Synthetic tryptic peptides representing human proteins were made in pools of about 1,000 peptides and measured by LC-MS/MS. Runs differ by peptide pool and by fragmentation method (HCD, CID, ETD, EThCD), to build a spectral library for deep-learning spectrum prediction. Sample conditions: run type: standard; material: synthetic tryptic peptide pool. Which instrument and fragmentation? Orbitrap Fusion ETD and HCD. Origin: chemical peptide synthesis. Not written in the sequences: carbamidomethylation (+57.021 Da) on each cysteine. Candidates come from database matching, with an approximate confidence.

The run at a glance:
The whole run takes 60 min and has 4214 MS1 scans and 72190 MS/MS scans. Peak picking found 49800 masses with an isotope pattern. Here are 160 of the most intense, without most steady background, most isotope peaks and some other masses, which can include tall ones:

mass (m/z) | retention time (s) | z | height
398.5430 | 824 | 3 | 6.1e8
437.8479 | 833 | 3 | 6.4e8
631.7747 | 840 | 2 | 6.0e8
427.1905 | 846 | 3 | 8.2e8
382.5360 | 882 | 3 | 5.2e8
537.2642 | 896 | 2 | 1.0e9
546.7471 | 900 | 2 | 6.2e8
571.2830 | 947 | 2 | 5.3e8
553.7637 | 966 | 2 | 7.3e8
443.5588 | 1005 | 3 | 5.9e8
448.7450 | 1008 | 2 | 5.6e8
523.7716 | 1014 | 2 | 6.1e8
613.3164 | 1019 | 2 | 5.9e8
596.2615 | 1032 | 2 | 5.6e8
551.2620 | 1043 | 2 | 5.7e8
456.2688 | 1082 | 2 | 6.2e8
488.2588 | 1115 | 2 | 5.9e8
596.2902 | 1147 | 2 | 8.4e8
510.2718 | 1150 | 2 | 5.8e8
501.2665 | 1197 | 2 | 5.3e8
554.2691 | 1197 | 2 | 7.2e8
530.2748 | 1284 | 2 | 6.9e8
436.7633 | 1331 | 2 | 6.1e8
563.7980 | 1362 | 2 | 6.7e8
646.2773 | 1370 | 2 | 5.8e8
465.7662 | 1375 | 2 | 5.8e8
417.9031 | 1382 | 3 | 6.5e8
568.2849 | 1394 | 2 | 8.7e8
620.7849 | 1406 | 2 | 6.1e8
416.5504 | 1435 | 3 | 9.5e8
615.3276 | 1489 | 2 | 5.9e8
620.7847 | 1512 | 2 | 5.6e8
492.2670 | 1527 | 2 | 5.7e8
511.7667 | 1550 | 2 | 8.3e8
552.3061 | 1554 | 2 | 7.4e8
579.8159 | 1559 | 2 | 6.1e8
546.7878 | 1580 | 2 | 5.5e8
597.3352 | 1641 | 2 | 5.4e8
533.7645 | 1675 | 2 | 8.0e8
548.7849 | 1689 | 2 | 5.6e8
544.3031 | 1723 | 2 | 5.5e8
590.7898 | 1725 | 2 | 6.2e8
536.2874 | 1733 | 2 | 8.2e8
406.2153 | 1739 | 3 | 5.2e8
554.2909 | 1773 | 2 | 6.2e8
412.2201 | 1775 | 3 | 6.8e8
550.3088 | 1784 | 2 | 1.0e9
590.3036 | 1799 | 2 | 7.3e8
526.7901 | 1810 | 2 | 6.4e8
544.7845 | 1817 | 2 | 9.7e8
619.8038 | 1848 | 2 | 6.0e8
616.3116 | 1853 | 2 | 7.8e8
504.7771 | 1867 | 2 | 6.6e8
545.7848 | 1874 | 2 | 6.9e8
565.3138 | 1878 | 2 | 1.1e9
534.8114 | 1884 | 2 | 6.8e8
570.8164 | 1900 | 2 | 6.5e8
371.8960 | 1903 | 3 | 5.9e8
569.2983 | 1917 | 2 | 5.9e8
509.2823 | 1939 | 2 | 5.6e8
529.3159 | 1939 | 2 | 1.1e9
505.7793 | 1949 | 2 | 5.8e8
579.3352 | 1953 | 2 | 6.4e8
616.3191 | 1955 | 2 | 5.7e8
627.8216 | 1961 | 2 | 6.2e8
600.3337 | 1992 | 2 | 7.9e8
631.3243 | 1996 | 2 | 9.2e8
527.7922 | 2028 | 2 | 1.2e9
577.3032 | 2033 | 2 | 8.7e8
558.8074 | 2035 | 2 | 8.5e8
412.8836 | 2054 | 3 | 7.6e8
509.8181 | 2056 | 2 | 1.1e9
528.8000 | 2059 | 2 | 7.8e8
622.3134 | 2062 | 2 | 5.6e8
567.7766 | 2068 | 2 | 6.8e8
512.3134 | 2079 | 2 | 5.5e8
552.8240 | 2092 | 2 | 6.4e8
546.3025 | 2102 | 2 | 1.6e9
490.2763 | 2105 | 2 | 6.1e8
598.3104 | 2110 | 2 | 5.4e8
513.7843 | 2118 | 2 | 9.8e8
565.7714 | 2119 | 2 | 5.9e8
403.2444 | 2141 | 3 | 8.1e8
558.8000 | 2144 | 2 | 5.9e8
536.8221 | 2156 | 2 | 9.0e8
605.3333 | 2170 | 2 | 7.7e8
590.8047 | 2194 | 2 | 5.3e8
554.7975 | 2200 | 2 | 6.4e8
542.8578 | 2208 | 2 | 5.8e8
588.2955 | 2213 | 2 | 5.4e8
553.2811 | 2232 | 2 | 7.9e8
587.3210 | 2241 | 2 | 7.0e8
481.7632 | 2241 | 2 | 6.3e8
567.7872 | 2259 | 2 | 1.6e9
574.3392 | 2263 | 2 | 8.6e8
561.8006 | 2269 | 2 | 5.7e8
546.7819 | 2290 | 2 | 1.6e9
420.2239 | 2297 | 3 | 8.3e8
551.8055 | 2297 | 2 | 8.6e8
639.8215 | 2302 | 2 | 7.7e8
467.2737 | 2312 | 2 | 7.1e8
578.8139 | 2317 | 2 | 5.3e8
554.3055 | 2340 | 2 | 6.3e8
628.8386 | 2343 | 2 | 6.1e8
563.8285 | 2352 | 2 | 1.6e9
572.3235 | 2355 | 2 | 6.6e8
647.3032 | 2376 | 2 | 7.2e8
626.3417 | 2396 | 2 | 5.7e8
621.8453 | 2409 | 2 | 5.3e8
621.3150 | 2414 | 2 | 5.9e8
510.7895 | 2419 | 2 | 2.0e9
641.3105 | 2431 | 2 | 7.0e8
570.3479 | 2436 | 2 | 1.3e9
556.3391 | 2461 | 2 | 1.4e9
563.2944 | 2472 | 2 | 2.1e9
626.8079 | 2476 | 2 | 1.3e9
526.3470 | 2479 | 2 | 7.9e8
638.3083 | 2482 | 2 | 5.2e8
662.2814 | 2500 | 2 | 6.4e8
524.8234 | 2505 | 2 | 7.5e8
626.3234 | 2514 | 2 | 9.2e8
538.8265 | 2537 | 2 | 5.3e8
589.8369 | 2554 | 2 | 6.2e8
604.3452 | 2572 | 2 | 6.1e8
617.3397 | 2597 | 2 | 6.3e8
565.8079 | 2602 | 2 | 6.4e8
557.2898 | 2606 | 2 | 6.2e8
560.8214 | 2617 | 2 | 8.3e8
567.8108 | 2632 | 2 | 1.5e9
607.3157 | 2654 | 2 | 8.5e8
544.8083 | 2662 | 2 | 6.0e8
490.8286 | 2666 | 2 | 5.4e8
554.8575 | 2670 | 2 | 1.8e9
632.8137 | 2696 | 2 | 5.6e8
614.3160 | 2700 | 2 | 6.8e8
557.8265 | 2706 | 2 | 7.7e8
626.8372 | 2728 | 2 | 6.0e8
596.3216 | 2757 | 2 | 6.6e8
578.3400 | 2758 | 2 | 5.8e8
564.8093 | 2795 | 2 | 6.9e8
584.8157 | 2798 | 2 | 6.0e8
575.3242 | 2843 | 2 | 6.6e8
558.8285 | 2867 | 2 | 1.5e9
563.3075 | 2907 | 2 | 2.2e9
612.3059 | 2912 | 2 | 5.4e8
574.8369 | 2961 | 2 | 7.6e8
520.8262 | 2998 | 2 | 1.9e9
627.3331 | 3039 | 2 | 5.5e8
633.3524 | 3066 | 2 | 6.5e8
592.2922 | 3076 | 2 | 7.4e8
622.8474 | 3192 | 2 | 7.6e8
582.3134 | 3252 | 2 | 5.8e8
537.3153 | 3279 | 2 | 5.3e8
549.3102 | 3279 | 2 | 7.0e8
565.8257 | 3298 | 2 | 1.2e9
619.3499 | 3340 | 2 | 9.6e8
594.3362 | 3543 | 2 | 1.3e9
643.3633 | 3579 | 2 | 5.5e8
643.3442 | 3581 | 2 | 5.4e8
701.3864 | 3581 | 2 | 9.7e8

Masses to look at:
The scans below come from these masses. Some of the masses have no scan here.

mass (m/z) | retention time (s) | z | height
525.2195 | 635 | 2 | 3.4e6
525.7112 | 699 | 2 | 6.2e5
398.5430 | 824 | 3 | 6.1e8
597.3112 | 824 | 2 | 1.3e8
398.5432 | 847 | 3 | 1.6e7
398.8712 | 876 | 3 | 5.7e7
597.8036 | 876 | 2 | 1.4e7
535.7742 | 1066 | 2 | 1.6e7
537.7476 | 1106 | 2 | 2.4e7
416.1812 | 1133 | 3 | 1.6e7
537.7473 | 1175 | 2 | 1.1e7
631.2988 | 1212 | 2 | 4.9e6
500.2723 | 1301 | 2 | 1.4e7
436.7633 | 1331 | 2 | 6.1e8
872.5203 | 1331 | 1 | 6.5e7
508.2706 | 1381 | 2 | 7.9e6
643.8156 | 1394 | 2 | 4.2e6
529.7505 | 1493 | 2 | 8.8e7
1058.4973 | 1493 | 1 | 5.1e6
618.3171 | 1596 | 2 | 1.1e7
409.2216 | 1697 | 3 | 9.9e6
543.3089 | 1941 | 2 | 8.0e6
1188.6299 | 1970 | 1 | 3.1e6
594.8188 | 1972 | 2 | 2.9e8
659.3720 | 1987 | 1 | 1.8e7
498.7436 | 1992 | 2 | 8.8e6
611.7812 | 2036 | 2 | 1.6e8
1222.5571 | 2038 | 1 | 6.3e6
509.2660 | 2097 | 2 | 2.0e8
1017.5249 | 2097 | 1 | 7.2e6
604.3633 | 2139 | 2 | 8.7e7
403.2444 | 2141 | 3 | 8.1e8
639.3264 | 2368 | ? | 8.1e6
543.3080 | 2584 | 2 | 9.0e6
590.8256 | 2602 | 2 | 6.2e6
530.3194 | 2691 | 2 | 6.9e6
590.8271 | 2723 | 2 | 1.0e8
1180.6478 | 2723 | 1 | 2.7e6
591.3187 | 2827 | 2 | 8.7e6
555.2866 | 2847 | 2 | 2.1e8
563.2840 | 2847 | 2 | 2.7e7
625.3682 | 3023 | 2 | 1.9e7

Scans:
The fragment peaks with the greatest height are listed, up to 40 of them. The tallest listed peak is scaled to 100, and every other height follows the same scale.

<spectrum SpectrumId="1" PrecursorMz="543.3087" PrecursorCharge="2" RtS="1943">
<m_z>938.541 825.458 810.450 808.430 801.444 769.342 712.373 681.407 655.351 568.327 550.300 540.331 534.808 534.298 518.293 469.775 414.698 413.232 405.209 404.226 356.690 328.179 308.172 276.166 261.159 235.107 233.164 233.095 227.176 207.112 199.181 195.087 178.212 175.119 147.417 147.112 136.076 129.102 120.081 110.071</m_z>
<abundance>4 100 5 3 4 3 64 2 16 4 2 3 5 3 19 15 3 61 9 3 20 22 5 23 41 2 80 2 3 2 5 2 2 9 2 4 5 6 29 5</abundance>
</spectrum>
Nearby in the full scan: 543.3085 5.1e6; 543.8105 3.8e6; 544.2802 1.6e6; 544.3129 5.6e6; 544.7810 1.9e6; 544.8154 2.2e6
ID: FILGHLETR (confidence 0.99)
Peaks accounted for: 110.071 (imm H), 120.081 (imm F), 175.119 (y_1), 195.087 (int GH), 199.181 (int IL-CO), 227.176 (int IL), 233.164 (a_2), 261.159 (b_2), 276.166 (y_2), 308.172 (int LGH), 328.179 (y_5++), 356.690 (y_6++), 404.226 (y_7-H2O++), 405.209 (y_3), 413.232 (y_7++), 469.775 (y_8++), 518.293 (y_4), 534.298 (p-H2O++), 540.331 (a_5), 568.327 (b_5), 655.351 (y_5), 681.407 (b_6), 712.373 (y_6), 808.430 (y_7-NH3), 810.450 (b_7), 825.458 (y_7), 938.541 (y_8)

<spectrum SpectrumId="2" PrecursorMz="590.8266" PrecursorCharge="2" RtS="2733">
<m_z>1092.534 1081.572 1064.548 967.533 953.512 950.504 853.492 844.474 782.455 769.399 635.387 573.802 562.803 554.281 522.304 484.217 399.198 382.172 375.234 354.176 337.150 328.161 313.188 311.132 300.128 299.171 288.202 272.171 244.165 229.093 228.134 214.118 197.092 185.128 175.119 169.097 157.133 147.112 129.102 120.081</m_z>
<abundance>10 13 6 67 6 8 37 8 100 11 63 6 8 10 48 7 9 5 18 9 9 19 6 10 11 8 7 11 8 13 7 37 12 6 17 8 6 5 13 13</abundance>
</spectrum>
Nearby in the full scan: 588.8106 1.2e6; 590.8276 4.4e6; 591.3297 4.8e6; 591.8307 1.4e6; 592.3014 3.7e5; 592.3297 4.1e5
ID: VNNAFLFSIR (confidence 0.99)
Peaks accounted for: 120.081 (imm F), 175.119 (y_1), 197.092 (b_2-NH3), 214.118 (b_2), 229.093 (int NN), 288.202 (y_2), 300.128 (int NNA), 311.132 (b_3-NH3), 328.161 (b_3), 375.234 (y_3), 382.172 (b_4-NH3), 399.198 (b_4), 522.304 (y_4), 635.387 (y_5), 782.455 (y_6), 853.492 (y_7), 950.504 (y_8-NH3), 967.533 (y_8), 1064.548 (y_9-NH3), 1081.572 (y_9)

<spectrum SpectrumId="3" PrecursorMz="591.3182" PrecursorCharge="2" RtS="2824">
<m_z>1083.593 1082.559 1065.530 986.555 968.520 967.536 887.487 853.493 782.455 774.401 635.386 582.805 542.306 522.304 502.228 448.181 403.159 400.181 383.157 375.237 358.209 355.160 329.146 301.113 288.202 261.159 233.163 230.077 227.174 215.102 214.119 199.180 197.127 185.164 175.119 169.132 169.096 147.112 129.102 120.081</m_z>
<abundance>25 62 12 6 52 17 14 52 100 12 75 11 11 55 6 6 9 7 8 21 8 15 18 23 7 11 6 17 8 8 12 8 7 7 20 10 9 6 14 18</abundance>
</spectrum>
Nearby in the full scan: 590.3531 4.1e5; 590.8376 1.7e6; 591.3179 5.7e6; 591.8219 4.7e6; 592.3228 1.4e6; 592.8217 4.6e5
Relative to scan 2, the neutral mass is about 0.98 Da heavier. The peaks in common include scan 2's y_1, y_2, y_3, y_4, y_5, y_6, y_7 and y_8. Moved by the same mass: scan 2's b_2 to 215.102, b_3 to 329.146, b_4 to 400.181, y_9 to 1082.559.
ID: VN(deam)NAFLFSIR (confidence 0.60) or VNN(deam)AFLFSIR (confidence 0.40)
The site of the modification is ambiguous.
Fragments explained for the leading candidate: 120.081 (imm F), 175.119 (y_1), 215.102 (b_2), 230.077 (int N(deam)N), 233.163 (int FL-CO), 261.159 (int FL), 288.202 (y_2), 301.113 (int N(deam)NA), 329.146 (b_3), 358.209 (y_3-NH3), 375.237 (y_3), 383.157 (b_4-NH3), 400.181 (b_4), 448.181 (int N(deam)NAF), 522.304 (y_4), 582.805 (p-NH3++), 635.386 (y_5), 782.455 (y_6), 853.493 (y_7), 967.536 (y_8), 1065.530 (y_9-NH3), 1082.559 (y_9)

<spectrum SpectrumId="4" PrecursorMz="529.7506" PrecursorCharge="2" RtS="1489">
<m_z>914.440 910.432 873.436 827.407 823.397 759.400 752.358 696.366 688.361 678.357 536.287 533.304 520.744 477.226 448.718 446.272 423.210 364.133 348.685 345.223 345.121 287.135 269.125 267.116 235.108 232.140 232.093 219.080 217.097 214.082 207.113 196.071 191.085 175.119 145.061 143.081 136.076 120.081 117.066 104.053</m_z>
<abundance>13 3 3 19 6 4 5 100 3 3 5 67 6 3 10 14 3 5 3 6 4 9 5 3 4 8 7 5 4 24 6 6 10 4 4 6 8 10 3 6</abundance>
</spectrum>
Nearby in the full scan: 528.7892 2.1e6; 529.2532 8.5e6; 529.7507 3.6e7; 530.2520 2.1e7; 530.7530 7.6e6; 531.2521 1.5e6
ID: GSSMYSTLGR (confidence 0.99)
Peaks accounted for: 104.053 (imm M), 117.066 (a_2), 136.076 (imm Y), 145.061 (b_2), 175.119 (y_1), 191.085 (int SM-CO), 214.082 (b_3-H2O), 219.080 (int SM), 232.093 (b_3), 232.140 (y_2), 345.121 (b_4-H2O), 345.223 (y_3), 348.685 (y_6++), 446.272 (y_4), 448.718 (y_8-H2O++), 520.744 (p-H2O++), 533.304 (y_5), 678.357 (y_6-H2O), 696.366 (y_6), 827.407 (y_7), 914.440 (y_8)
Further peaks fit a co-eluting peptide: FSASELM(ox)TR (2+, m/z 529.25): 235.108 (b_2), 536.287 (y_4), 752.358 (y_6), 823.397 (y_7), 910.432 (y_8)

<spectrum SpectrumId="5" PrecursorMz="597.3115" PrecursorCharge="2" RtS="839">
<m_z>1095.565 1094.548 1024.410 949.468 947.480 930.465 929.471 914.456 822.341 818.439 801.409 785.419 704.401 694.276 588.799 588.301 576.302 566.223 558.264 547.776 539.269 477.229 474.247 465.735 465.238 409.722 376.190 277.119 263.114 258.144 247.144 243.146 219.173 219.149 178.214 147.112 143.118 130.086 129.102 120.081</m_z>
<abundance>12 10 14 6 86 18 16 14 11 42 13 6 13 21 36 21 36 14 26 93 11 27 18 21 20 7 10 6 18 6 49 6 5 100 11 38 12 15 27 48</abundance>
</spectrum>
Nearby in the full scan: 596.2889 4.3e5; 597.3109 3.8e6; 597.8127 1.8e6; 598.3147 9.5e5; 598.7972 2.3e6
ID: VFENKVNSEK (confidence 0.99)
Peaks accounted for: 120.081 (imm F), 129.102 (y_1-H2O), 130.086 (y_1-NH3), 147.112 (y_1), 219.149 (a_2), 243.146 (int NK), 247.144 (b_2), 258.144 (y_2-H2O), 277.119 (int FE), 376.190 (b_3), 409.722 (y_7++), 465.238 (y_8-H2O++), 465.735 (y_8-NH3++), 474.247 (y_8++), 477.229 (y_4), 539.269 (y_9-NH3++), 547.776 (y_9++), 576.302 (y_5), 588.301 (p-H2O++), 588.799 (p-NH3++), 704.401 (y_6), 801.409 (y_7-NH3), 818.439 (y_7), 929.471 (y_8-H2O), 930.465 (y_8-NH3), 947.480 (y_8), 1094.548 (y_9), 1095.565 (y_9 M+1)

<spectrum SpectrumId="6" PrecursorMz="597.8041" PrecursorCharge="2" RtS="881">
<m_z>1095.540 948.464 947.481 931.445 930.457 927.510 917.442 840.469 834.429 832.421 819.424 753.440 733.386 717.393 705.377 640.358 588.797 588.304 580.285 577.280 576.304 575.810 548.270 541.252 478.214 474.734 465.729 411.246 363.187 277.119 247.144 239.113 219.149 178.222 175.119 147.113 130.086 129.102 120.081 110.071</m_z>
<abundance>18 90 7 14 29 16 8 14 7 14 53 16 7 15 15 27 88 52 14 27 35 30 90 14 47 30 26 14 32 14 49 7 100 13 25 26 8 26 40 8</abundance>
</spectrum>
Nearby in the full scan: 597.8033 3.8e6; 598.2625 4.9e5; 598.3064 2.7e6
Relative to scan 5, the neutral mass is about 0.99 Da heavier. Shared peaks include scan 5's b_2 and y_1. Moved by the same mass: that scan's y_4 to 478.214, y_5 to 577.280, y_6 to 705.377, y_7 to 819.424, y_8 to 948.464.
ID: VFENKVN(deam)SEK (confidence 0.99)
Peaks accounted for: 120.081 (imm F), 129.102 (y_1-H2O), 130.086 (y_1-NH3), 147.113 (y_1), 219.149 (a_2), 247.144 (b_2), 277.119 (int FE), 363.187 (y_3), 465.729 (y_8-H2O++), 474.734 (y_8++), 478.214 (y_4), 548.270 (y_9++), 577.280 (y_5), 588.797 (p-H2O++), 705.377 (y_6), 717.393 (b_6), 819.424 (y_7), 832.421 (b_7), 930.457 (y_8-H2O), 931.445 (y_8-NH3), 948.464 (y_8), 1095.540 (y_9)

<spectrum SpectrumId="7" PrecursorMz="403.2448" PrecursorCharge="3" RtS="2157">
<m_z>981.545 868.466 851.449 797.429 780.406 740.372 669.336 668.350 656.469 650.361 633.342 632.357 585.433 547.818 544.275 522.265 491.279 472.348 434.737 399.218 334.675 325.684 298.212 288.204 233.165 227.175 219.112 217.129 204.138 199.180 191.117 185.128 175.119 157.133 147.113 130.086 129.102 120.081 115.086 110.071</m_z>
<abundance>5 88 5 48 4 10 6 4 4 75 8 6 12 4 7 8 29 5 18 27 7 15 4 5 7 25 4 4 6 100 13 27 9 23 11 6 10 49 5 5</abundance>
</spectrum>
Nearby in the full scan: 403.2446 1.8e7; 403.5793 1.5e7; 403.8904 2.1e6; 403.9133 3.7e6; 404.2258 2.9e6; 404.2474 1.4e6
ID: IIIAFPRSYK (confidence 0.99)
Peaks accounted for: 120.081 (imm F), 129.102 (y_1-H2O), 130.086 (y_1-NH3), 147.113 (y_1), 157.133 (int IA-CO), 185.128 (int IA), 191.117 (int AF-CO), 199.180 (a_2), 219.112 (int AF), 227.175 (b_2), 298.212 (int IIA), 325.684 (y_5++), 399.218 (y_6++), 434.737 (y_7++), 491.279 (y_8++), 547.818 (y_9++), 632.357 (y_5-H2O), 650.361 (y_5), 780.406 (y_6-NH3), 797.429 (y_6), 868.466 (y_7), 981.545 (y_8)

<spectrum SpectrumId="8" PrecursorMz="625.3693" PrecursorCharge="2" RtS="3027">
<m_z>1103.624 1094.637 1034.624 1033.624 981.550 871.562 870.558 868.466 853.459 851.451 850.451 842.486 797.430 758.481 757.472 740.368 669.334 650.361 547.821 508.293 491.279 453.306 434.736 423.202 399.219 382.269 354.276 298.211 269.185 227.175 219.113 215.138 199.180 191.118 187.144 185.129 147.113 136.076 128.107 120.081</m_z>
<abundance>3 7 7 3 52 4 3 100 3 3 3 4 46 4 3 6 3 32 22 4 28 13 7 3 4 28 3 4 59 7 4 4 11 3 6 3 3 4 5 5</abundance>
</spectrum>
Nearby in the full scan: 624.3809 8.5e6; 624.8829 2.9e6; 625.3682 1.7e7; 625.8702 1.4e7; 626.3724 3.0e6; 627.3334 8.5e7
Compared with scan 7, the neutral mass is about 42.01 Da heavier. Shared peaks include scan 7's y_5, y_6, y_6++, y_7, y_7++, y_8, y_8++ and y_9++. Shifted by that mass: scan 7's b_2 to 269.185.
ID: (ac)-IIIAFPRSYK (confidence 0.85)
Peaks accounted for: 120.081 (imm F), 128.107 (a_1), 136.076 (imm Y), 147.113 (y_1), 185.129 (int IA), 191.118 (int AF-CO), 199.180 (int II-CO), 219.113 (int AF), 227.175 (int II), 269.185 (b_2), 298.211 (int IIA), 354.276 (a_3), 382.269 (b_3), 399.219 (y_6++), 434.736 (y_7++), 453.306 (b_4), 491.279 (y_8++), 547.821 (y_9++), 650.361 (y_5), 797.430 (y_6), 850.451 (y_7-H2O), 851.451 (y_7-H2O M+1), 868.466 (y_7), 981.550 (y_8), 1094.637 (y_9), 1103.624 (b_9)

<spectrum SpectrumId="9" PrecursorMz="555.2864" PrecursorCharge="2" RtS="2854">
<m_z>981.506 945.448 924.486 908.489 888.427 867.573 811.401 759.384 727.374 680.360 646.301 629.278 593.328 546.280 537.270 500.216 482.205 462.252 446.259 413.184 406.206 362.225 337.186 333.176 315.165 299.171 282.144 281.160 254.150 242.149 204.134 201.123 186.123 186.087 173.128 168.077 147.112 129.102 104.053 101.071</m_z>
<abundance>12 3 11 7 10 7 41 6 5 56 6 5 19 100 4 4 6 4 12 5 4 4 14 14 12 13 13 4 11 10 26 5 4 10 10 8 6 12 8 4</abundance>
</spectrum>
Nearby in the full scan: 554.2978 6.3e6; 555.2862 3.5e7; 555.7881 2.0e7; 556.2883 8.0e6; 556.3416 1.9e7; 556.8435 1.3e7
ID: QGIMSFLEGK (confidence 0.99)
Peaks accounted for: 101.071 (a_1), 104.053 (imm M), 129.102 (y_1-H2O), 147.112 (y_1), 168.077 (b_2-H2O), 186.087 (b_2), 186.123 (y_2-H2O), 204.134 (y_2), 281.160 (b_3-H2O), 282.144 (b_3-NH3), 299.171 (b_3), 315.165 (y_3-H2O), 333.176 (y_3), 406.206 (y_7++), 413.184 (b_4-NH3), 446.259 (y_4), 500.216 (b_5-NH3), 546.280 (p-H2O++), 593.328 (y_5), 646.301 (b_6-H2O), 680.360 (y_6), 759.384 (b_7-H2O), 811.401 (y_7), 888.427 (b_8-H2O), 924.486 (y_8), 945.448 (b_9-H2O), 981.506 (y_9)

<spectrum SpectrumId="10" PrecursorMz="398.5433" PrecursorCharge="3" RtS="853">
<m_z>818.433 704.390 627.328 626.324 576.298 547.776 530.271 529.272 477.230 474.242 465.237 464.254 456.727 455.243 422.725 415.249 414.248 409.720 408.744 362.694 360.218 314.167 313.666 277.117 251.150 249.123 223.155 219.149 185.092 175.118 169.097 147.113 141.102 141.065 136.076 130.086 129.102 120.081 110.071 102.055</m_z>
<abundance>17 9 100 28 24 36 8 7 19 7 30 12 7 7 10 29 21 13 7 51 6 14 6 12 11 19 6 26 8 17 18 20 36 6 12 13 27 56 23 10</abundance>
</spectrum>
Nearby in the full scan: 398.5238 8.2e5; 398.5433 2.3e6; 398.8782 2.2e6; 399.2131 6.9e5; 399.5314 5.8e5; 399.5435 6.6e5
Same neutral mass as scan 5, at another charge and at about the same time. The peaks in common include scan 5's y_1, y_4, y_5, y_6, y_7, y_7++, y_8++ and y_9++.
ID: VFENKVNSEK (confidence 0.99)
Peaks accounted for: 102.055 (imm E), 120.081 (imm F), 129.102 (y_1-H2O), 130.086 (y_1-NH3), 147.113 (y_1), 219.149 (a_2), 409.720 (y_7++), 465.237 (y_8-H2O++), 474.242 (y_8++), 477.230 (y_4), 547.776 (y_9++), 576.298 (y_5), 704.390 (y_6), 818.433 (y_7)

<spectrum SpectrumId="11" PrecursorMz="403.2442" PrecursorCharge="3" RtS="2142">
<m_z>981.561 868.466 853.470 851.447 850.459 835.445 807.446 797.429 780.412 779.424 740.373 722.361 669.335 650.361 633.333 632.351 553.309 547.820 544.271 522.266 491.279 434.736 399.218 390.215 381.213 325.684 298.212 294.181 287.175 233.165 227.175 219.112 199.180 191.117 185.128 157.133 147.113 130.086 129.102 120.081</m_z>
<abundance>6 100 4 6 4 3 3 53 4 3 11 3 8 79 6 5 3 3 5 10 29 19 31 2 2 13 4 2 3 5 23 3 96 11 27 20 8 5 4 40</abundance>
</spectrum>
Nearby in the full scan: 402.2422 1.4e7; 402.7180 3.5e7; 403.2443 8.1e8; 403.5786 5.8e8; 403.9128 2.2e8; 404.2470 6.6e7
The same precursor as scan 7 and at about the same time. Recurring here: that scan's y_5, y_5++, y_6, y_6++, y_7, y_7++, y_8++ and y_9++.
ID: IIIAFPRSYK (confidence 0.99)
Peaks accounted for: 120.081 (imm F), 129.102 (y_1-H2O), 130.086 (y_1-NH3), 147.113 (y_1), 157.133 (int IA-CO), 185.128 (int IA), 191.117 (int AF-CO), 199.180 (a_2), 219.112 (int AF), 227.175 (b_2), 298.212 (int IIA), 325.684 (y_5++), 390.215 (y_6-H2O++), 399.218 (y_6++), 434.736 (y_7++), 491.279 (y_8++), 547.820 (y_9++), 553.309 (y_4), 632.351 (y_5-H2O), 633.333 (y_5-NH3), 650.361 (y_5), 779.424 (y_6-H2O), 797.429 (y_6), 850.459 (y_7-H2O), 851.447 (y_7-NH3), 868.466 (y_7)

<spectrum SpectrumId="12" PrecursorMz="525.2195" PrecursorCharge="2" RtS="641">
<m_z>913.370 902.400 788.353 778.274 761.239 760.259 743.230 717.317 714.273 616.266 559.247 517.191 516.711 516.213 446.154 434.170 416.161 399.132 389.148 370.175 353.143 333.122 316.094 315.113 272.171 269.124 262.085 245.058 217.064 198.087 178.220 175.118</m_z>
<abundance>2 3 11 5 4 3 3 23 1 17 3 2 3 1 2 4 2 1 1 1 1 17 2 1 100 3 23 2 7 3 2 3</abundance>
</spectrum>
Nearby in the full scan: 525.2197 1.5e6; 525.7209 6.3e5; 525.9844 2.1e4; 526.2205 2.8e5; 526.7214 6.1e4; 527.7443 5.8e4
ID: M(ox)NATGGDDPR (confidence 0.99)
Peaks accounted for: 175.118 (y_1), 198.087 (b_2-CH4SO), 245.058 (b_2-NH3), 262.085 (b_2), 269.124 (b_3-CH4SO), 272.171 (y_2), 315.113 (b_3-H2O), 316.094 (b_3-NH3), 333.122 (b_3), 370.175 (y_3-NH3), 416.161 (b_4-H2O), 434.170 (b_4), 516.213 (p-H2O++), 559.247 (y_5), 616.266 (y_6), 714.273 (b_8-CH4SO), 717.317 (y_7), 760.259 (b_8-H2O), 761.239 (b_8-NH3), 778.274 (b_8), 788.353 (y_8), 902.400 (y_9)

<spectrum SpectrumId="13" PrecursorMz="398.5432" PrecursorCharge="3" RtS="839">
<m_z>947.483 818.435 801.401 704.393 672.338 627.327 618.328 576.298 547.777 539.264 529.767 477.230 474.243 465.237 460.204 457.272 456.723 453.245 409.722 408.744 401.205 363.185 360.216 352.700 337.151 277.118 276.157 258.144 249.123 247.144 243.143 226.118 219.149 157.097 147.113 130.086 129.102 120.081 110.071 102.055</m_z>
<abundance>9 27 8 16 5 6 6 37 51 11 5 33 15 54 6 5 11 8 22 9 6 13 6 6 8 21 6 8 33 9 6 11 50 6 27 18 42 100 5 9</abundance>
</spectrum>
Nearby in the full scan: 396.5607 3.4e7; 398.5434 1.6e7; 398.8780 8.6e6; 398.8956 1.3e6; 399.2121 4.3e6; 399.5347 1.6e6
Same precursor as scan 10 and at about the same time. The peaks in common include that scan's y_1, y_4, y_5, y_6, y_7, y_7++, y_8++ and y_9++.
ID: VFENKVNSEK (confidence 0.99)
Peaks accounted for: 102.055 (imm E), 120.081 (imm F), 129.102 (y_1-H2O), 130.086 (y_1-NH3), 147.113 (y_1), 219.149 (a_2), 243.143 (int NK), 247.144 (b_2), 249.123 (int FE-CO), 258.144 (y_2-H2O), 276.157 (y_2), 277.118 (int FE), 352.700 (y_6++), 363.185 (y_3), 401.205 (y_7-NH3++), 409.722 (y_7++), 460.204 (y_4-NH3), 465.237 (y_8-H2O++), 474.243 (y_8++), 477.230 (y_4), 539.264 (y_9-NH3++), 547.777 (y_9++), 576.298 (y_5), 618.328 (b_5), 704.393 (y_6), 818.435 (y_7), 947.483 (y_8)

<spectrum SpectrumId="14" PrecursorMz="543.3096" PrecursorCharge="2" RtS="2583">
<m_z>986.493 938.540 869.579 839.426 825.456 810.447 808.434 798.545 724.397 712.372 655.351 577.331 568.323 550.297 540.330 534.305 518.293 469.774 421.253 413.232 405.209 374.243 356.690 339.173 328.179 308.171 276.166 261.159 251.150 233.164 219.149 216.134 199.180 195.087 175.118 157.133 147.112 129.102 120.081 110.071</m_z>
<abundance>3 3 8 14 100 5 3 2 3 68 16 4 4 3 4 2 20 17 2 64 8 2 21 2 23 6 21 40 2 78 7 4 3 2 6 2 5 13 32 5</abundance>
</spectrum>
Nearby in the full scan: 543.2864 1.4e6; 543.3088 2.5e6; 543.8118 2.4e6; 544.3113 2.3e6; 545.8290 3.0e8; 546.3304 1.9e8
Same precursor as scan 1, but 11 min later. Recurring here: scan 1's y_5, y_5++, y_6, y_6++, y_7, y_7++, y_8 and y_8++.
ID: FILGHLETR (confidence 0.99)
Peaks accounted for: 110.071 (imm H), 120.081 (imm F), 175.118 (y_1), 195.087 (int GH), 233.164 (a_2), 251.150 (int HL), 261.159 (b_2), 276.166 (y_2), 308.171 (int LGH), 328.179 (y_5++), 356.690 (y_6++), 374.243 (b_3), 405.209 (y_3), 413.232 (y_7++), 421.253 (int ILGH), 469.774 (y_8++), 518.293 (y_4), 534.305 (p-H2O++), 540.330 (a_5), 568.323 (b_5), 655.351 (y_5), 712.372 (y_6), 808.434 (y_7-NH3), 810.447 (b_7), 825.456 (y_7), 938.540 (y_8)

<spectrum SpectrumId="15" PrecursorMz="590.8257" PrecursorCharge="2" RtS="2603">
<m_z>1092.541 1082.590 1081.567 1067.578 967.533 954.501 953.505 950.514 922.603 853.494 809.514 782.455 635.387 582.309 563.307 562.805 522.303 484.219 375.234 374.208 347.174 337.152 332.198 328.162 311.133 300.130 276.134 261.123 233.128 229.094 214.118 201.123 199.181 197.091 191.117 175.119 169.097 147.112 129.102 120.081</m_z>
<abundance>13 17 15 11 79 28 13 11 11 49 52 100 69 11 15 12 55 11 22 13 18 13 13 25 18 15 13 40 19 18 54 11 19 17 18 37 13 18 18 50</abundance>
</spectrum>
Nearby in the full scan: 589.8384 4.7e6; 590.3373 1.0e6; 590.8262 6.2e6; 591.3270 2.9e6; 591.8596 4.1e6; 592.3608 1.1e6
The same precursor as scan 2, but 2 min earlier. Shared peaks include that scan's y_1, y_3, y_4, y_5, y_6, y_7, y_8 and y_9.
ID: VNNAFLFSIR (confidence 0.99)
Peaks accounted for: 120.081 (imm F), 175.119 (y_1), 197.091 (b_2-NH3), 201.123 (int SI), 214.118 (b_2), 229.094 (int NN), 300.130 (int NNA), 311.133 (b_3-NH3), 328.162 (b_3), 332.198 (int AFL), 375.234 (y_3), 522.303 (y_4), 582.309 (p-NH3++), 635.387 (y_5), 782.455 (y_6), 853.494 (y_7), 950.514 (y_8-NH3), 967.533 (y_8), 1081.567 (y_9)

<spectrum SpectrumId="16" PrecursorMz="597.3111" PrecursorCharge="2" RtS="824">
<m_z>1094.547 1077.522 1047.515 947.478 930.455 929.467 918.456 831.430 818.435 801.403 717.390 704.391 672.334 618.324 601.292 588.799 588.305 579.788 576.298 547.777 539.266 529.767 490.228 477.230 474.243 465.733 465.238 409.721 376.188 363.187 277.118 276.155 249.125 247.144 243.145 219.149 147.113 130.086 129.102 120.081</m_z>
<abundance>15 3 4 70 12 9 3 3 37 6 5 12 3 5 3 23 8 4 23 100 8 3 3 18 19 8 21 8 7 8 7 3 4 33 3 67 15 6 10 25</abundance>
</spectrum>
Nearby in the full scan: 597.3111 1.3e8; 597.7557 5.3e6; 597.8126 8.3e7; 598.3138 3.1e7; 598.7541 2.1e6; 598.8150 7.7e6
The same neutral mass as scan 13, at another charge and at about the same time. Recurring here: that scan's y_4, y_5, y_6, y_7, y_7++, y_8, y_8++ and y_9++.
ID: VFENKVNSEK (confidence 0.99)
Peaks accounted for: 120.081 (imm F), 129.102 (y_1-H2O), 130.086 (y_1-NH3), 147.113 (y_1), 219.149 (a_2), 243.145 (int NK), 247.144 (b_2), 249.125 (int FE-CO), 276.155 (y_2), 277.118 (int FE), 363.187 (y_3), 376.188 (b_3), 409.721 (y_7++), 465.238 (y_8-H2O++), 465.733 (y_8-NH3++), 474.243 (y_8++), 477.230 (y_4), 490.228 (b_4), 539.266 (y_9-NH3++), 547.777 (y_9++), 576.298 (y_5), 588.305 (p-H2O++), 588.799 (p-NH3++), 601.292 (b_5-NH3), 618.324 (b_5), 704.391 (y_6), 717.390 (b_6), 801.403 (y_7-NH3), 818.435 (y_7), 831.430 (b_7), 929.467 (y_8-H2O), 930.455 (y_8-NH3), 947.478 (y_8), 1047.515 (b_9), 1077.522 (y_9-NH3), 1094.547 (y_9)

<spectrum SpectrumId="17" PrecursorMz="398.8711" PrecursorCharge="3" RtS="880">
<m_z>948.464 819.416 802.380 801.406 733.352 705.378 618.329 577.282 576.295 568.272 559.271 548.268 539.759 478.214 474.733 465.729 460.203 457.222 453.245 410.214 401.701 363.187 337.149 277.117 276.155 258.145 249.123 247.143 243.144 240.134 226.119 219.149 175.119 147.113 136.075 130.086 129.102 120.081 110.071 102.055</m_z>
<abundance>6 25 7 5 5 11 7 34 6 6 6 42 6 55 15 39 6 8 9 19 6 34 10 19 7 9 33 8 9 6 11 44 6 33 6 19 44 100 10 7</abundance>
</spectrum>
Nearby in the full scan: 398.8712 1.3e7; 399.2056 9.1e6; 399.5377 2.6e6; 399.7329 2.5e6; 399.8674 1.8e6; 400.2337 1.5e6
Same neutral mass as scan 6, at another charge and at about the same time. The peaks in common include scan 6's y_3, y_4, y_5, y_6, y_7, y_8, y_8++ and y_9++.
ID: VFENKVN(deam)SEK (confidence 0.99)
Peaks accounted for: 102.055 (imm E), 120.081 (imm F), 129.102 (y_1-H2O), 130.086 (y_1-NH3), 147.113 (y_1), 219.149 (a_2), 243.144 (int NK), 247.143 (b_2), 249.123 (int FE-CO), 258.145 (y_2-H2O), 276.155 (y_2), 277.117 (int FE), 363.187 (y_3), 401.701 (y_7-NH3++), 410.214 (y_7++), 460.203 (y_4-H2O), 465.729 (y_8-H2O++), 474.733 (y_8++), 478.214 (y_4), 539.759 (y_9-NH3++), 548.268 (y_9++), 559.271 (y_5-H2O), 577.282 (y_5), 618.329 (b_5), 705.378 (y_6), 801.406 (y_7-H2O), 819.416 (y_7), 948.464 (y_8)

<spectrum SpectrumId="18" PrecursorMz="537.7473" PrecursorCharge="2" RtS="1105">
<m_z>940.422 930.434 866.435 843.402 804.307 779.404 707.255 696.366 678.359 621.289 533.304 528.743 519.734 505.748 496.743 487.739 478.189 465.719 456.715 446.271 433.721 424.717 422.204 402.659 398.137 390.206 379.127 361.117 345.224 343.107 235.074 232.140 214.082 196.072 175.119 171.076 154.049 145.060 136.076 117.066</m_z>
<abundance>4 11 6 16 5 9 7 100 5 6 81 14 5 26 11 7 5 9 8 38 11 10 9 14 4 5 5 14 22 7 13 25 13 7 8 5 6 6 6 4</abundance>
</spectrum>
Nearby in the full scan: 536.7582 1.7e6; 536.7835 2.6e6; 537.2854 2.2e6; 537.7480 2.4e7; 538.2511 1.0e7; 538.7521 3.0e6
Relative to scan 4, the neutral mass is about 15.99 Da heavier. Recurring here: scan 4's b_2, y_1, y_2, y_3, y_4, y_5 and y_6. Shifted by that mass: scan 4's y_7 to 843.402, y_8 to 930.434.
ID: GSSM(ox)YSTLGR (confidence 0.99)
Peaks accounted for: 117.066 (a_2), 136.076 (imm Y), 145.060 (b_2), 175.119 (y_1), 214.082 (b_3-H2O), 232.140 (y_2), 235.074 (int SM(ox)), 345.224 (y_3), 361.117 (b_4-H2O), 379.127 (b_4), 390.206 (y_7-CH4SO++), 398.137 (int SM(ox)Y), 422.204 (y_7++), 433.721 (y_8-CH4SO++), 446.271 (y_4), 456.715 (y_8-H2O++), 465.719 (y_8++), 478.189 (b_5-CH4SO), 505.748 (p-CH4SO++), 528.743 (p-H2O++), 533.304 (y_5), 678.359 (y_6-H2O), 696.366 (y_6), 779.404 (y_7-CH4SO), 843.402 (y_7), 866.435 (y_8-CH4SO), 930.434 (y_8)

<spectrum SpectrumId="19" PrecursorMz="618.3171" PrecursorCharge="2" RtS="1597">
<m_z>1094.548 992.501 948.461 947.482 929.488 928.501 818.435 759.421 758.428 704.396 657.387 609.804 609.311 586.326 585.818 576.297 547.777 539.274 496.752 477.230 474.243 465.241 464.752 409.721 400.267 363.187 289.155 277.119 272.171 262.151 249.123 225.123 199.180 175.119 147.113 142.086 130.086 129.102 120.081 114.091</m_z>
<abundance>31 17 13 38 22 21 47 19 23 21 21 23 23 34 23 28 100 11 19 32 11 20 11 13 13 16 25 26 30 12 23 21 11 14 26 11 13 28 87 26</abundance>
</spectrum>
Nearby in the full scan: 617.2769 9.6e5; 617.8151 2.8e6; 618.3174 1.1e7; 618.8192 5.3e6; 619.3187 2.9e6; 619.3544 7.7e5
Against scan 5, this peptide measures about 42.01 Da heavier. Shared peaks include that scan's y_5, y_6, y_7, y_7++, y_8, y_8++, y_9 and y_9++. Moved by the same mass: that scan's b_2 to 289.155.
ID: (ac)-VFENKVNSEK (confidence 0.75)
Peaks accounted for: 114.091 (a_1), 120.081 (imm F), 129.102 (y_1-H2O), 130.086 (y_1-NH3), 142.086 (b_1), 147.113 (y_1), 249.123 (int FE-CO), 277.119 (int FE), 289.155 (b_2), 363.187 (y_3), 409.721 (y_7++), 465.241 (y_8-H2O++), 474.243 (y_8++), 477.230 (y_4), 547.777 (y_9++), 576.297 (y_5), 609.311 (p-H2O++), 609.804 (p-NH3++), 704.396 (y_6), 818.435 (y_7), 947.482 (y_8), 1094.548 (y_9)

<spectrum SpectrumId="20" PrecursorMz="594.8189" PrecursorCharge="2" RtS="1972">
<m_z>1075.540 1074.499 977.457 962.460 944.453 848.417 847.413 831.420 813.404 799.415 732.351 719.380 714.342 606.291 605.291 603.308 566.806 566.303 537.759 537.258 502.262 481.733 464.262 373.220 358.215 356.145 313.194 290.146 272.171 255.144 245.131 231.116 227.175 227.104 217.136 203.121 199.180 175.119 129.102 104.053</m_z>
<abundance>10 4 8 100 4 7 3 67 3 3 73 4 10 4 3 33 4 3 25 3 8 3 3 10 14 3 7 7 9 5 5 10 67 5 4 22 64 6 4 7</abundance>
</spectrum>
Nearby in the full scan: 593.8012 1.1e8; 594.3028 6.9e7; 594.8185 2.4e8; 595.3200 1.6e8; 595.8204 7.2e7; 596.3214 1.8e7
ID: LLMVETETPR (confidence 0.99)
Peaks accounted for: 104.053 (imm M), 175.119 (y_1), 199.180 (a_2), 203.121 (int MV-CO), 217.136 (int LM-CO), 227.175 (b_2), 231.116 (int MV), 245.131 (int LM), 255.144 (y_2-NH3), 272.171 (y_2), 358.215 (b_3), 373.220 (y_3), 481.733 (y_8++), 502.262 (y_4), 603.308 (y_5), 714.342 (y_6-H2O), 732.351 (y_6), 813.404 (y_7-H2O), 831.420 (y_7), 944.453 (y_8-H2O), 962.460 (y_8), 1075.540 (y_9)

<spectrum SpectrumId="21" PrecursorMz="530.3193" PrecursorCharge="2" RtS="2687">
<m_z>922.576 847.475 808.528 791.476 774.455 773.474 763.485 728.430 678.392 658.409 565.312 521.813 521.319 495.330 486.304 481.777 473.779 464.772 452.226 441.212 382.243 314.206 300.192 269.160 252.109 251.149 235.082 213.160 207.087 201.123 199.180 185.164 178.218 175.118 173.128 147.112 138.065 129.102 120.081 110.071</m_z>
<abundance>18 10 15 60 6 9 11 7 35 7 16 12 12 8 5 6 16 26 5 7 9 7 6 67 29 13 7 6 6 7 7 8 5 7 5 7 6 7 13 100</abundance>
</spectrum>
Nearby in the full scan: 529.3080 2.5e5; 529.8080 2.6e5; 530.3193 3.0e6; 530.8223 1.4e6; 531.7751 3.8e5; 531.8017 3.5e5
ID: HNSLLLLHL (confidence 0.99)
Peaks accounted for: 110.071 (imm H), 173.128 (int SL-CO), 201.123 (int SL), 235.082 (b_2-NH3), 251.149 (y_2-H2O), 252.109 (b_2), 269.160 (y_2), 314.206 (int SLL), 382.243 (y_3), 452.226 (b_4), 464.772 (b_8++), 495.330 (y_4), 521.319 (p-H2O++), 521.813 (p-NH3++), 565.312 (b_5), 678.392 (b_6), 763.485 (a_7), 773.474 (b_7-H2O), 774.455 (b_7-NH3), 791.476 (b_7), 808.528 (y_7), 922.576 (y_8)

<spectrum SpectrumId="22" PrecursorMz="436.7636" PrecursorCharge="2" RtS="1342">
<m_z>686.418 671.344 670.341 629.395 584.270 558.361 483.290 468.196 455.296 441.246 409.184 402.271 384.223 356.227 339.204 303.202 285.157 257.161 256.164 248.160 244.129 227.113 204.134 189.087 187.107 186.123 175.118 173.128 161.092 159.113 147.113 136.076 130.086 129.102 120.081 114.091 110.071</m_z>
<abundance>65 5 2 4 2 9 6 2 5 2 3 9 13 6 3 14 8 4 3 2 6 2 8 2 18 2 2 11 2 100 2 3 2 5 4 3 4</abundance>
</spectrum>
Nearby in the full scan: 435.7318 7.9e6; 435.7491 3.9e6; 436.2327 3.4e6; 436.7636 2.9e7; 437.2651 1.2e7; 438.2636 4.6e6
ID: SVGAGVVVGK (confidence 0.99)
Peaks accounted for: 129.102 (y_1-H2O), 130.086 (y_1-NH3), 147.113 (y_1), 159.113 (a_2), 186.123 (y_2-H2O), 187.107 (b_2), 204.134 (y_2), 244.129 (b_3), 256.164 (int GVV), 285.157 (int VGAG), 303.202 (y_3), 402.271 (y_4), 558.361 (y_6), 629.395 (y_7), 686.418 (y_8)

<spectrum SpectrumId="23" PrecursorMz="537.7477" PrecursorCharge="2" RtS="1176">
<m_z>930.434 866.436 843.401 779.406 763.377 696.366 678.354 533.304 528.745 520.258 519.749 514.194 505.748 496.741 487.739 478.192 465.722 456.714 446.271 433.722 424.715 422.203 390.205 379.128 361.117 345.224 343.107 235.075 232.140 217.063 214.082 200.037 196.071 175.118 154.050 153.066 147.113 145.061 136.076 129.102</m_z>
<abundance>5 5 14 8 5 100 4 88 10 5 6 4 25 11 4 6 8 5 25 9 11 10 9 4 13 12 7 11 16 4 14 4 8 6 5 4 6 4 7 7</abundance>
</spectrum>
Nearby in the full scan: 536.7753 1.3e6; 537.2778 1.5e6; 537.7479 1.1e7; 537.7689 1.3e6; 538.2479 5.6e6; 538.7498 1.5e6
Same precursor as scan 18. Shared peaks include scan 18's y_3, y_4, y_5, y_6, y_7, y_7++, y_8 and y_8++.
ID: GSSM(ox)YSTLGR (confidence 0.99)
Peaks accounted for: 136.076 (imm Y), 145.061 (b_2), 175.118 (y_1), 214.082 (b_3-H2O), 217.063 (int SM(ox)-H2O), 232.140 (y_2), 235.075 (int SM(ox)), 345.224 (y_3), 361.117 (b_4-H2O), 379.128 (b_4), 390.205 (y_7-CH4SO++), 422.203 (y_7++), 433.722 (y_8-CH4SO++), 446.271 (y_4), 456.714 (y_8-H2O++), 465.722 (y_8++), 478.192 (b_5-CH4SO), 505.748 (p-CH4SO++), 528.745 (p-H2O++), 533.304 (y_5), 678.354 (y_6-H2O), 696.366 (y_6), 779.406 (y_7-CH4SO), 843.401 (y_7), 866.436 (y_8-CH4SO), 930.434 (y_8)

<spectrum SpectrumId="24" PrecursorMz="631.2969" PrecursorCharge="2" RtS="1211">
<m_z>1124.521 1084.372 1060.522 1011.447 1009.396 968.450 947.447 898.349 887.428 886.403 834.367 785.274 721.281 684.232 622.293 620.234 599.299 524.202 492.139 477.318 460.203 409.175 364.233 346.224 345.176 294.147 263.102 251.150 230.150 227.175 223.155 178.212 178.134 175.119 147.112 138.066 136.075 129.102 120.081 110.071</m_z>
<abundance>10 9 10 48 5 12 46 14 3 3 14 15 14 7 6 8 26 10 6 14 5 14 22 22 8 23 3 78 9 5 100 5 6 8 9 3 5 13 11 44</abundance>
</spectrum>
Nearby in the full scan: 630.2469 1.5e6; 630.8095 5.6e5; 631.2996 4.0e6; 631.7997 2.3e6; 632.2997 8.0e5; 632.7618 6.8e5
ID: HIIITCN(deam)DM(ox)K (confidence 0.99)
Peaks accounted for: 110.071 (imm H), 129.102 (y_1-H2O), 147.112 (y_1), 223.155 (a_2), 227.175 (int II), 230.150 (y_2-CH4SO), 251.150 (b_2), 294.147 (y_2), 345.176 (y_3-CH4SO), 346.224 (b_3-H2O), 364.233 (b_3), 409.175 (y_3), 460.203 (y_4-CH4SO), 477.318 (b_4), 492.139 (int TCN(deam)D), 524.202 (y_4), 599.299 (p-CH4SO++), 620.234 (y_5-CH4SO), 622.293 (p-H2O++), 684.232 (y_5), 721.281 (y_6-CH4SO), 785.274 (y_6), 834.367 (y_7-CH4SO), 947.447 (y_8-CH4SO), 968.450 (b_8), 1011.447 (y_8), 1060.522 (y_9-CH4SO), 1124.521 (y_9)

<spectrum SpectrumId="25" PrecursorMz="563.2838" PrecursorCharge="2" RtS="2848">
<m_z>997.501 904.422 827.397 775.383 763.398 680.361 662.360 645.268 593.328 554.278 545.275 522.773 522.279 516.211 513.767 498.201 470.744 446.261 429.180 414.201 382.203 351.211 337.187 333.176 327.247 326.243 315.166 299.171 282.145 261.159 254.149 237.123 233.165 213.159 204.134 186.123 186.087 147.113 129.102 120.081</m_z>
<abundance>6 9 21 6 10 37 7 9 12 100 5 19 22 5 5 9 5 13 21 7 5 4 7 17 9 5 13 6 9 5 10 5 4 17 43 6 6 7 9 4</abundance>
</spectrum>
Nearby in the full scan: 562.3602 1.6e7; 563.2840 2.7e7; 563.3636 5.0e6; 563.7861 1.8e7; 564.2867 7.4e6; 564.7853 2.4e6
Relative to scan 9, this peptide measures about 15.99 Da heavier. The peaks in common include scan 9's b_2, b_3, y_1, y_2, y_3, y_4, y_5 and y_6. Moved by the same mass, divided by the ion's charge: scan 9's y_7 to 827.397, y_7++ to 414.201, y_9 to 997.501.
ID: QGIM(ox)SFLEGK (confidence 0.99)
Peaks accounted for: 120.081 (imm F), 129.102 (y_1-H2O), 147.113 (y_1), 186.087 (b_2), 186.123 (y_2-H2O), 204.134 (y_2), 233.165 (int FL-CO), 261.159 (int FL), 282.145 (b_3-NH3), 299.171 (b_3), 315.166 (y_3-H2O), 333.176 (y_3), 382.203 (y_7-CH4SO++), 414.201 (y_7++), 429.180 (b_4-NH3), 446.261 (y_4), 470.744 (y_8++), 516.211 (b_5-NH3), 554.278 (p-H2O++), 593.328 (y_5), 680.361 (y_6), 763.398 (y_7-CH4SO), 775.383 (b_7-H2O), 827.397 (y_7), 904.422 (b_8-H2O), 997.501 (y_9)

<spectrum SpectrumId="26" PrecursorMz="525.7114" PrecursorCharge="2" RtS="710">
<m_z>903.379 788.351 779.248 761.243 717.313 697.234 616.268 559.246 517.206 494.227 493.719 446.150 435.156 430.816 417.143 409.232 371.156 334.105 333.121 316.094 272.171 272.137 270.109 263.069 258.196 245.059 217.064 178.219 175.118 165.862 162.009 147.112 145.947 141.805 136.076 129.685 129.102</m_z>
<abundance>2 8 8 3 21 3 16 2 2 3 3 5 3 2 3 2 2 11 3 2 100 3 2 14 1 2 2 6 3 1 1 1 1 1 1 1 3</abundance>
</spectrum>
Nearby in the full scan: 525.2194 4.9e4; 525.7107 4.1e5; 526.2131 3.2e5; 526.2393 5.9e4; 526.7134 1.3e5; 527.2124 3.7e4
Relative to scan 12, the neutral mass is about 0.98 Da heavier. The peaks in common include scan 12's y_1, y_2, y_5, y_6, y_7 and y_8. Shifted by that mass: that scan's b_2 to 263.069, b_3 to 334.105, b_4 to 435.156, b_8 to 779.248, y_9 to 903.379.
ID: M(ox)N(deam)ATGGDDPR (confidence 0.99)
Peaks accounted for: 175.118 (y_1), 245.059 (b_2-H2O), 263.069 (b_2), 270.109 (b_3-CH4SO), 272.171 (y_2), 316.094 (b_3-H2O), 334.105 (b_3), 371.156 (b_4-CH4SO), 417.143 (b_4-H2O), 435.156 (b_4), 559.246 (y_5), 616.268 (y_6), 717.313 (y_7), 761.243 (b_8-H2O), 779.248 (b_8), 788.351 (y_8), 903.379 (y_9)

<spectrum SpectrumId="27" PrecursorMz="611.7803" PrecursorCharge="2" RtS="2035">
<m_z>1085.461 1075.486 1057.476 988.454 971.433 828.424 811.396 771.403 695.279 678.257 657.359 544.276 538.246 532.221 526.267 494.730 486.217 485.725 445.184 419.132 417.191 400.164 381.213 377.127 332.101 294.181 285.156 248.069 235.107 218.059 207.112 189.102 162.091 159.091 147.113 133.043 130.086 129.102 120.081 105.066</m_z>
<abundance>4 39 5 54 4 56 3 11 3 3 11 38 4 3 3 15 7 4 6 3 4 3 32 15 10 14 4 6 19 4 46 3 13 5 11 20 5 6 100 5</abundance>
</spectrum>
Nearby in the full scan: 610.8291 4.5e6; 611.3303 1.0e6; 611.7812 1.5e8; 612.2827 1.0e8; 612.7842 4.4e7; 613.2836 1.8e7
ID: FSCGNIYSFK (confidence 0.99)
Peaks accounted for: 120.081 (imm F), 129.102 (y_1-H2O), 130.086 (y_1-NH3), 133.043 (imm C(cam)), 147.113 (y_1), 207.112 (a_2), 218.059 (int CG), 235.107 (b_2), 248.069 (int SC), 285.156 (int GNI), 294.181 (y_2), 332.101 (int CGN), 377.127 (b_3-H2O), 381.213 (y_3), 419.132 (int SCGN), 445.184 (int CGNI), 485.725 (y_8-H2O++), 486.217 (y_8-NH3++), 494.730 (y_8++), 526.267 (y_4-H2O), 538.246 (y_9++), 544.276 (y_4), 657.359 (y_5), 771.403 (y_6), 811.396 (y_7-NH3), 828.424 (y_7), 971.433 (y_8-NH3), 988.454 (y_8), 1057.476 (y_9-H2O), 1075.486 (y_9)

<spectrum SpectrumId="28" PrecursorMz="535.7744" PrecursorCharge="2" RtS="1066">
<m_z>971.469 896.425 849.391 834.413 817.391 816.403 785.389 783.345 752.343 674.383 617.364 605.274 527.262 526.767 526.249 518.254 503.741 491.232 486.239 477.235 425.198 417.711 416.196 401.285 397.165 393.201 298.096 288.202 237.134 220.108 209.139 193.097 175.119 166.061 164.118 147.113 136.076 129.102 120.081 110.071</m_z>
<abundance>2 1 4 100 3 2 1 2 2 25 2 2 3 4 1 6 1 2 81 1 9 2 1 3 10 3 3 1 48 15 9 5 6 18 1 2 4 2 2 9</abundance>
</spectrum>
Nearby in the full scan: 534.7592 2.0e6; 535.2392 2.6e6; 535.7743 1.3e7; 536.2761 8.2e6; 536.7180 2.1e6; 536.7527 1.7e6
ID: VHCGSEILR (confidence 0.99)
Peaks accounted for: 110.071 (imm H), 175.119 (y_1), 209.139 (a_2), 237.134 (b_2), 288.202 (y_2), 298.096 (int HC), 397.165 (b_3), 401.285 (y_3), 417.711 (y_7++), 477.235 (y_8-H2O++), 486.239 (y_8++), 526.767 (p-H2O++), 527.262 (p-NH3++), 617.364 (y_5), 674.383 (y_6), 783.345 (b_7), 816.403 (y_7-H2O), 817.391 (y_7-NH3), 834.413 (y_7), 896.425 (b_8), 971.469 (y_8)

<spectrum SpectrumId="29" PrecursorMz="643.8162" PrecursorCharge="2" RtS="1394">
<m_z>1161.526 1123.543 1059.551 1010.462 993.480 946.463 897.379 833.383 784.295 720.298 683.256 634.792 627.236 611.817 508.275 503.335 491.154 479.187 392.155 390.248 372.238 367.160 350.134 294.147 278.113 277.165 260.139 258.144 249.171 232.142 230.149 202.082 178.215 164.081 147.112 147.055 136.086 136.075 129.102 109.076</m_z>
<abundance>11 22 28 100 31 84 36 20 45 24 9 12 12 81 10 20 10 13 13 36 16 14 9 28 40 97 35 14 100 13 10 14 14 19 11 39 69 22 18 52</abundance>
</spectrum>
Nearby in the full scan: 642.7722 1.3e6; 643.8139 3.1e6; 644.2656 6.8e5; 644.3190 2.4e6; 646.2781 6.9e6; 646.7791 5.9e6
Compared with scan 24, the neutral mass is about 25.04 Da heavier. Shared peaks include scan 24's y_1 and y_2. Moved by the same mass: scan 24's b_8 to 993.480.
ID: (+26)-HIIITCNDM(ox)K (confidence 0.80)
Peaks accounted for: 129.102 (y_1-H2O), 136.086 (a_1), 147.112 (y_1), 164.081 (b_1), 230.149 (y_2-CH4SO), 249.171 (a_2), 277.165 (b_2), 294.147 (y_2), 372.238 (b_3-H2O), 390.248 (b_3), 491.154 (int TCND), 503.335 (b_4), 611.817 (p-CH4SO++), 720.298 (y_6-CH4SO), 784.295 (y_6), 833.383 (y_7-CH4SO), 897.379 (y_7), 946.463 (y_8-CH4SO), 993.480 (b_8), 1010.462 (y_8), 1059.551 (y_9-CH4SO), 1123.543 (y_9)

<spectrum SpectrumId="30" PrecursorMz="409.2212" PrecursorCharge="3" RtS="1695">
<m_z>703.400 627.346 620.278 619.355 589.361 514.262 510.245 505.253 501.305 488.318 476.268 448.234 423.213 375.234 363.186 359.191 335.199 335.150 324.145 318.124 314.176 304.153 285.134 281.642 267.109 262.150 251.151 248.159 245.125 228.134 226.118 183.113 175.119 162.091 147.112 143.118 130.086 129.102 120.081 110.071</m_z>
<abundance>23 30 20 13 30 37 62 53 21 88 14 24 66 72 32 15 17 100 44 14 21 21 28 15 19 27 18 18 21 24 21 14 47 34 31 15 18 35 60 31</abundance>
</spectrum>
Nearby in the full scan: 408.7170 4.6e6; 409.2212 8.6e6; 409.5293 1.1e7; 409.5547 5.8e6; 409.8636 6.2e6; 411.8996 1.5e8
ID: FHPQPMIISR (confidence 0.99)
Peaks accounted for: 110.071 (imm H), 120.081 (imm F), 175.119 (y_1), 245.125 (y_2-NH3), 262.150 (y_2), 285.134 (b_2), 304.153 (b_5++), 375.234 (y_3), 488.318 (y_4), 510.245 (b_4), 619.355 (y_5)

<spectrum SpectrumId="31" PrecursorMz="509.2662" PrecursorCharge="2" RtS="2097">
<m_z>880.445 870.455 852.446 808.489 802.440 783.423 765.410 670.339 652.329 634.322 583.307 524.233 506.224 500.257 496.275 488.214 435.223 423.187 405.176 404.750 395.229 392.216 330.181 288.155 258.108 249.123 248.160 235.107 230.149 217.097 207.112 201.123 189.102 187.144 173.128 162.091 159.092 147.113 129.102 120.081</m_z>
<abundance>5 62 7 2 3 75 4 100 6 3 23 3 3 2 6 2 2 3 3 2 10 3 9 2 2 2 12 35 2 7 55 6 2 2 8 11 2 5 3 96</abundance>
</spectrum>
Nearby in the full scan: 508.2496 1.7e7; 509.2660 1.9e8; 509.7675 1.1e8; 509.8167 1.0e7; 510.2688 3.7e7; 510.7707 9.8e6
ID: FSISSTFTK (confidence 0.99)
Peaks accounted for: 120.081 (imm F), 129.102 (y_1-H2O), 147.113 (y_1), 173.128 (int SI-CO), 201.123 (int SI), 207.112 (a_2), 217.097 (b_2-H2O), 230.149 (y_2-H2O), 235.107 (b_2), 248.160 (y_2), 249.123 (int TF), 288.155 (int SIS), 330.181 (b_3-H2O), 392.216 (y_7++), 395.229 (y_3), 423.187 (int SSTF), 435.223 (b_4), 496.275 (y_4), 500.257 (p-H2O++), 583.307 (y_5), 652.329 (y_6-H2O), 670.339 (y_6), 765.410 (y_7-H2O), 783.423 (y_7), 852.446 (y_8-H2O), 870.455 (y_8)

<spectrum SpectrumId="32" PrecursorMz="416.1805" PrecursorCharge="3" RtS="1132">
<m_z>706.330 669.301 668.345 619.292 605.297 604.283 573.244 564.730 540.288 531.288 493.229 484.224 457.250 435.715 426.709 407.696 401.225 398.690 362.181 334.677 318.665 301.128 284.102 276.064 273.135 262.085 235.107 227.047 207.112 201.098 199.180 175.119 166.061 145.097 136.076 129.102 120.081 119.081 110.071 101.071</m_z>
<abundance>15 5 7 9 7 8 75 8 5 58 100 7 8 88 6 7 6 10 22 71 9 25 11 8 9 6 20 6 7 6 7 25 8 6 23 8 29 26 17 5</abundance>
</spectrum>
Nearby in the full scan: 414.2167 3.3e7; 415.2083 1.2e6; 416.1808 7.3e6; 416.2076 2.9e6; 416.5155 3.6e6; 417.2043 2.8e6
ID: TCDFSSMSRR (confidence 0.95)
Peaks accounted for: 120.081 (imm F), 175.119 (y_1), 207.112 (int FS-CO), 235.107 (int FS), 262.085 (b_2), 276.064 (int CD), 318.665 (y_5++), 362.181 (y_6++), 401.225 (y_3-NH3), 426.709 (y_7-H2O++), 435.715 (y_7++), 484.224 (y_8-H2O++), 493.229 (y_8++), 531.288 (y_4-H2O), 564.730 (y_9-NH3++), 573.244 (y_9++), 619.292 (y_5-NH3), 706.330 (y_6-NH3)

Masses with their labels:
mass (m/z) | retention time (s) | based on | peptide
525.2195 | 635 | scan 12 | M(ox)NATGGDDPR
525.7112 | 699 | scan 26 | M(ox)N(deam)ATGGDDPR
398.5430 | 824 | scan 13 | VFENKVNSEK
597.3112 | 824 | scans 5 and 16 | VFENKVNSEK
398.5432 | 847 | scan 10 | VFENKVNSEK
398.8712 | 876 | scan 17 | VFENKVN(deam)SEK
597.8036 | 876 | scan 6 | VFENKVN(deam)SEK
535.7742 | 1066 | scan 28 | VHCGSEILR
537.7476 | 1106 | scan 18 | GSSM(ox)YSTLGR
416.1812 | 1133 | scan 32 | TCDFSSMSRR
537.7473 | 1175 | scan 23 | GSSM(ox)YSTLGR
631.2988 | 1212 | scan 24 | HIIITCN(deam)DM(ox)K
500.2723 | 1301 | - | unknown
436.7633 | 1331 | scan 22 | SVGAGVVVGK
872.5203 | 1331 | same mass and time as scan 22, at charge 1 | SVGAGVVVGK
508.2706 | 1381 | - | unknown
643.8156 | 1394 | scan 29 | (+26)-HIIITCNDM(ox)K (uncertain)
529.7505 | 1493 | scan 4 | GSSMYSTLGR
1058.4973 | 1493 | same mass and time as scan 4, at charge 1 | GSSMYSTLGR
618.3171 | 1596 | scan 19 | (ac)-VFENKVNSEK (uncertain)
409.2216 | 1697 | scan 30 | FHPQPMIISR
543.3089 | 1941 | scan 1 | FILGHLETR
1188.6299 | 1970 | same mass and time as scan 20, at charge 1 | LLMVETETPR
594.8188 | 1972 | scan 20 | LLMVETETPR
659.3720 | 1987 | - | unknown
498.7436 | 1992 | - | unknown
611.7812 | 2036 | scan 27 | FSCGNIYSFK
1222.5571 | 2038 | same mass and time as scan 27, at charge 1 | FSCGNIYSFK
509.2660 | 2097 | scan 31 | FSISSTFTK
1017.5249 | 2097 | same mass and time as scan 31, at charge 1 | FSISSTFTK
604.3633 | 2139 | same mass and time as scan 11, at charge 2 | IIIAFPRSYK
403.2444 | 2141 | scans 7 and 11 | IIIAFPRSYK
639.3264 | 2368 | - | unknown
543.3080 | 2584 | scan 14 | FILGHLETR
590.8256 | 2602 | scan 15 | VNNAFLFSIR
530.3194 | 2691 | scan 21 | HNSLLLLHL
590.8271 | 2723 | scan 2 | VNNAFLFSIR
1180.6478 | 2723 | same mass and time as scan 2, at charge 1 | VNNAFLFSIR
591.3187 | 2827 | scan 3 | VN(deam)NAFLFSIR (site uncertain)
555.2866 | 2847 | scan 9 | QGIMSFLEGK
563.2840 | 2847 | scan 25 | QGIM(ox)SFLEGK
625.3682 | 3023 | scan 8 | (ac)-IIIAFPRSYK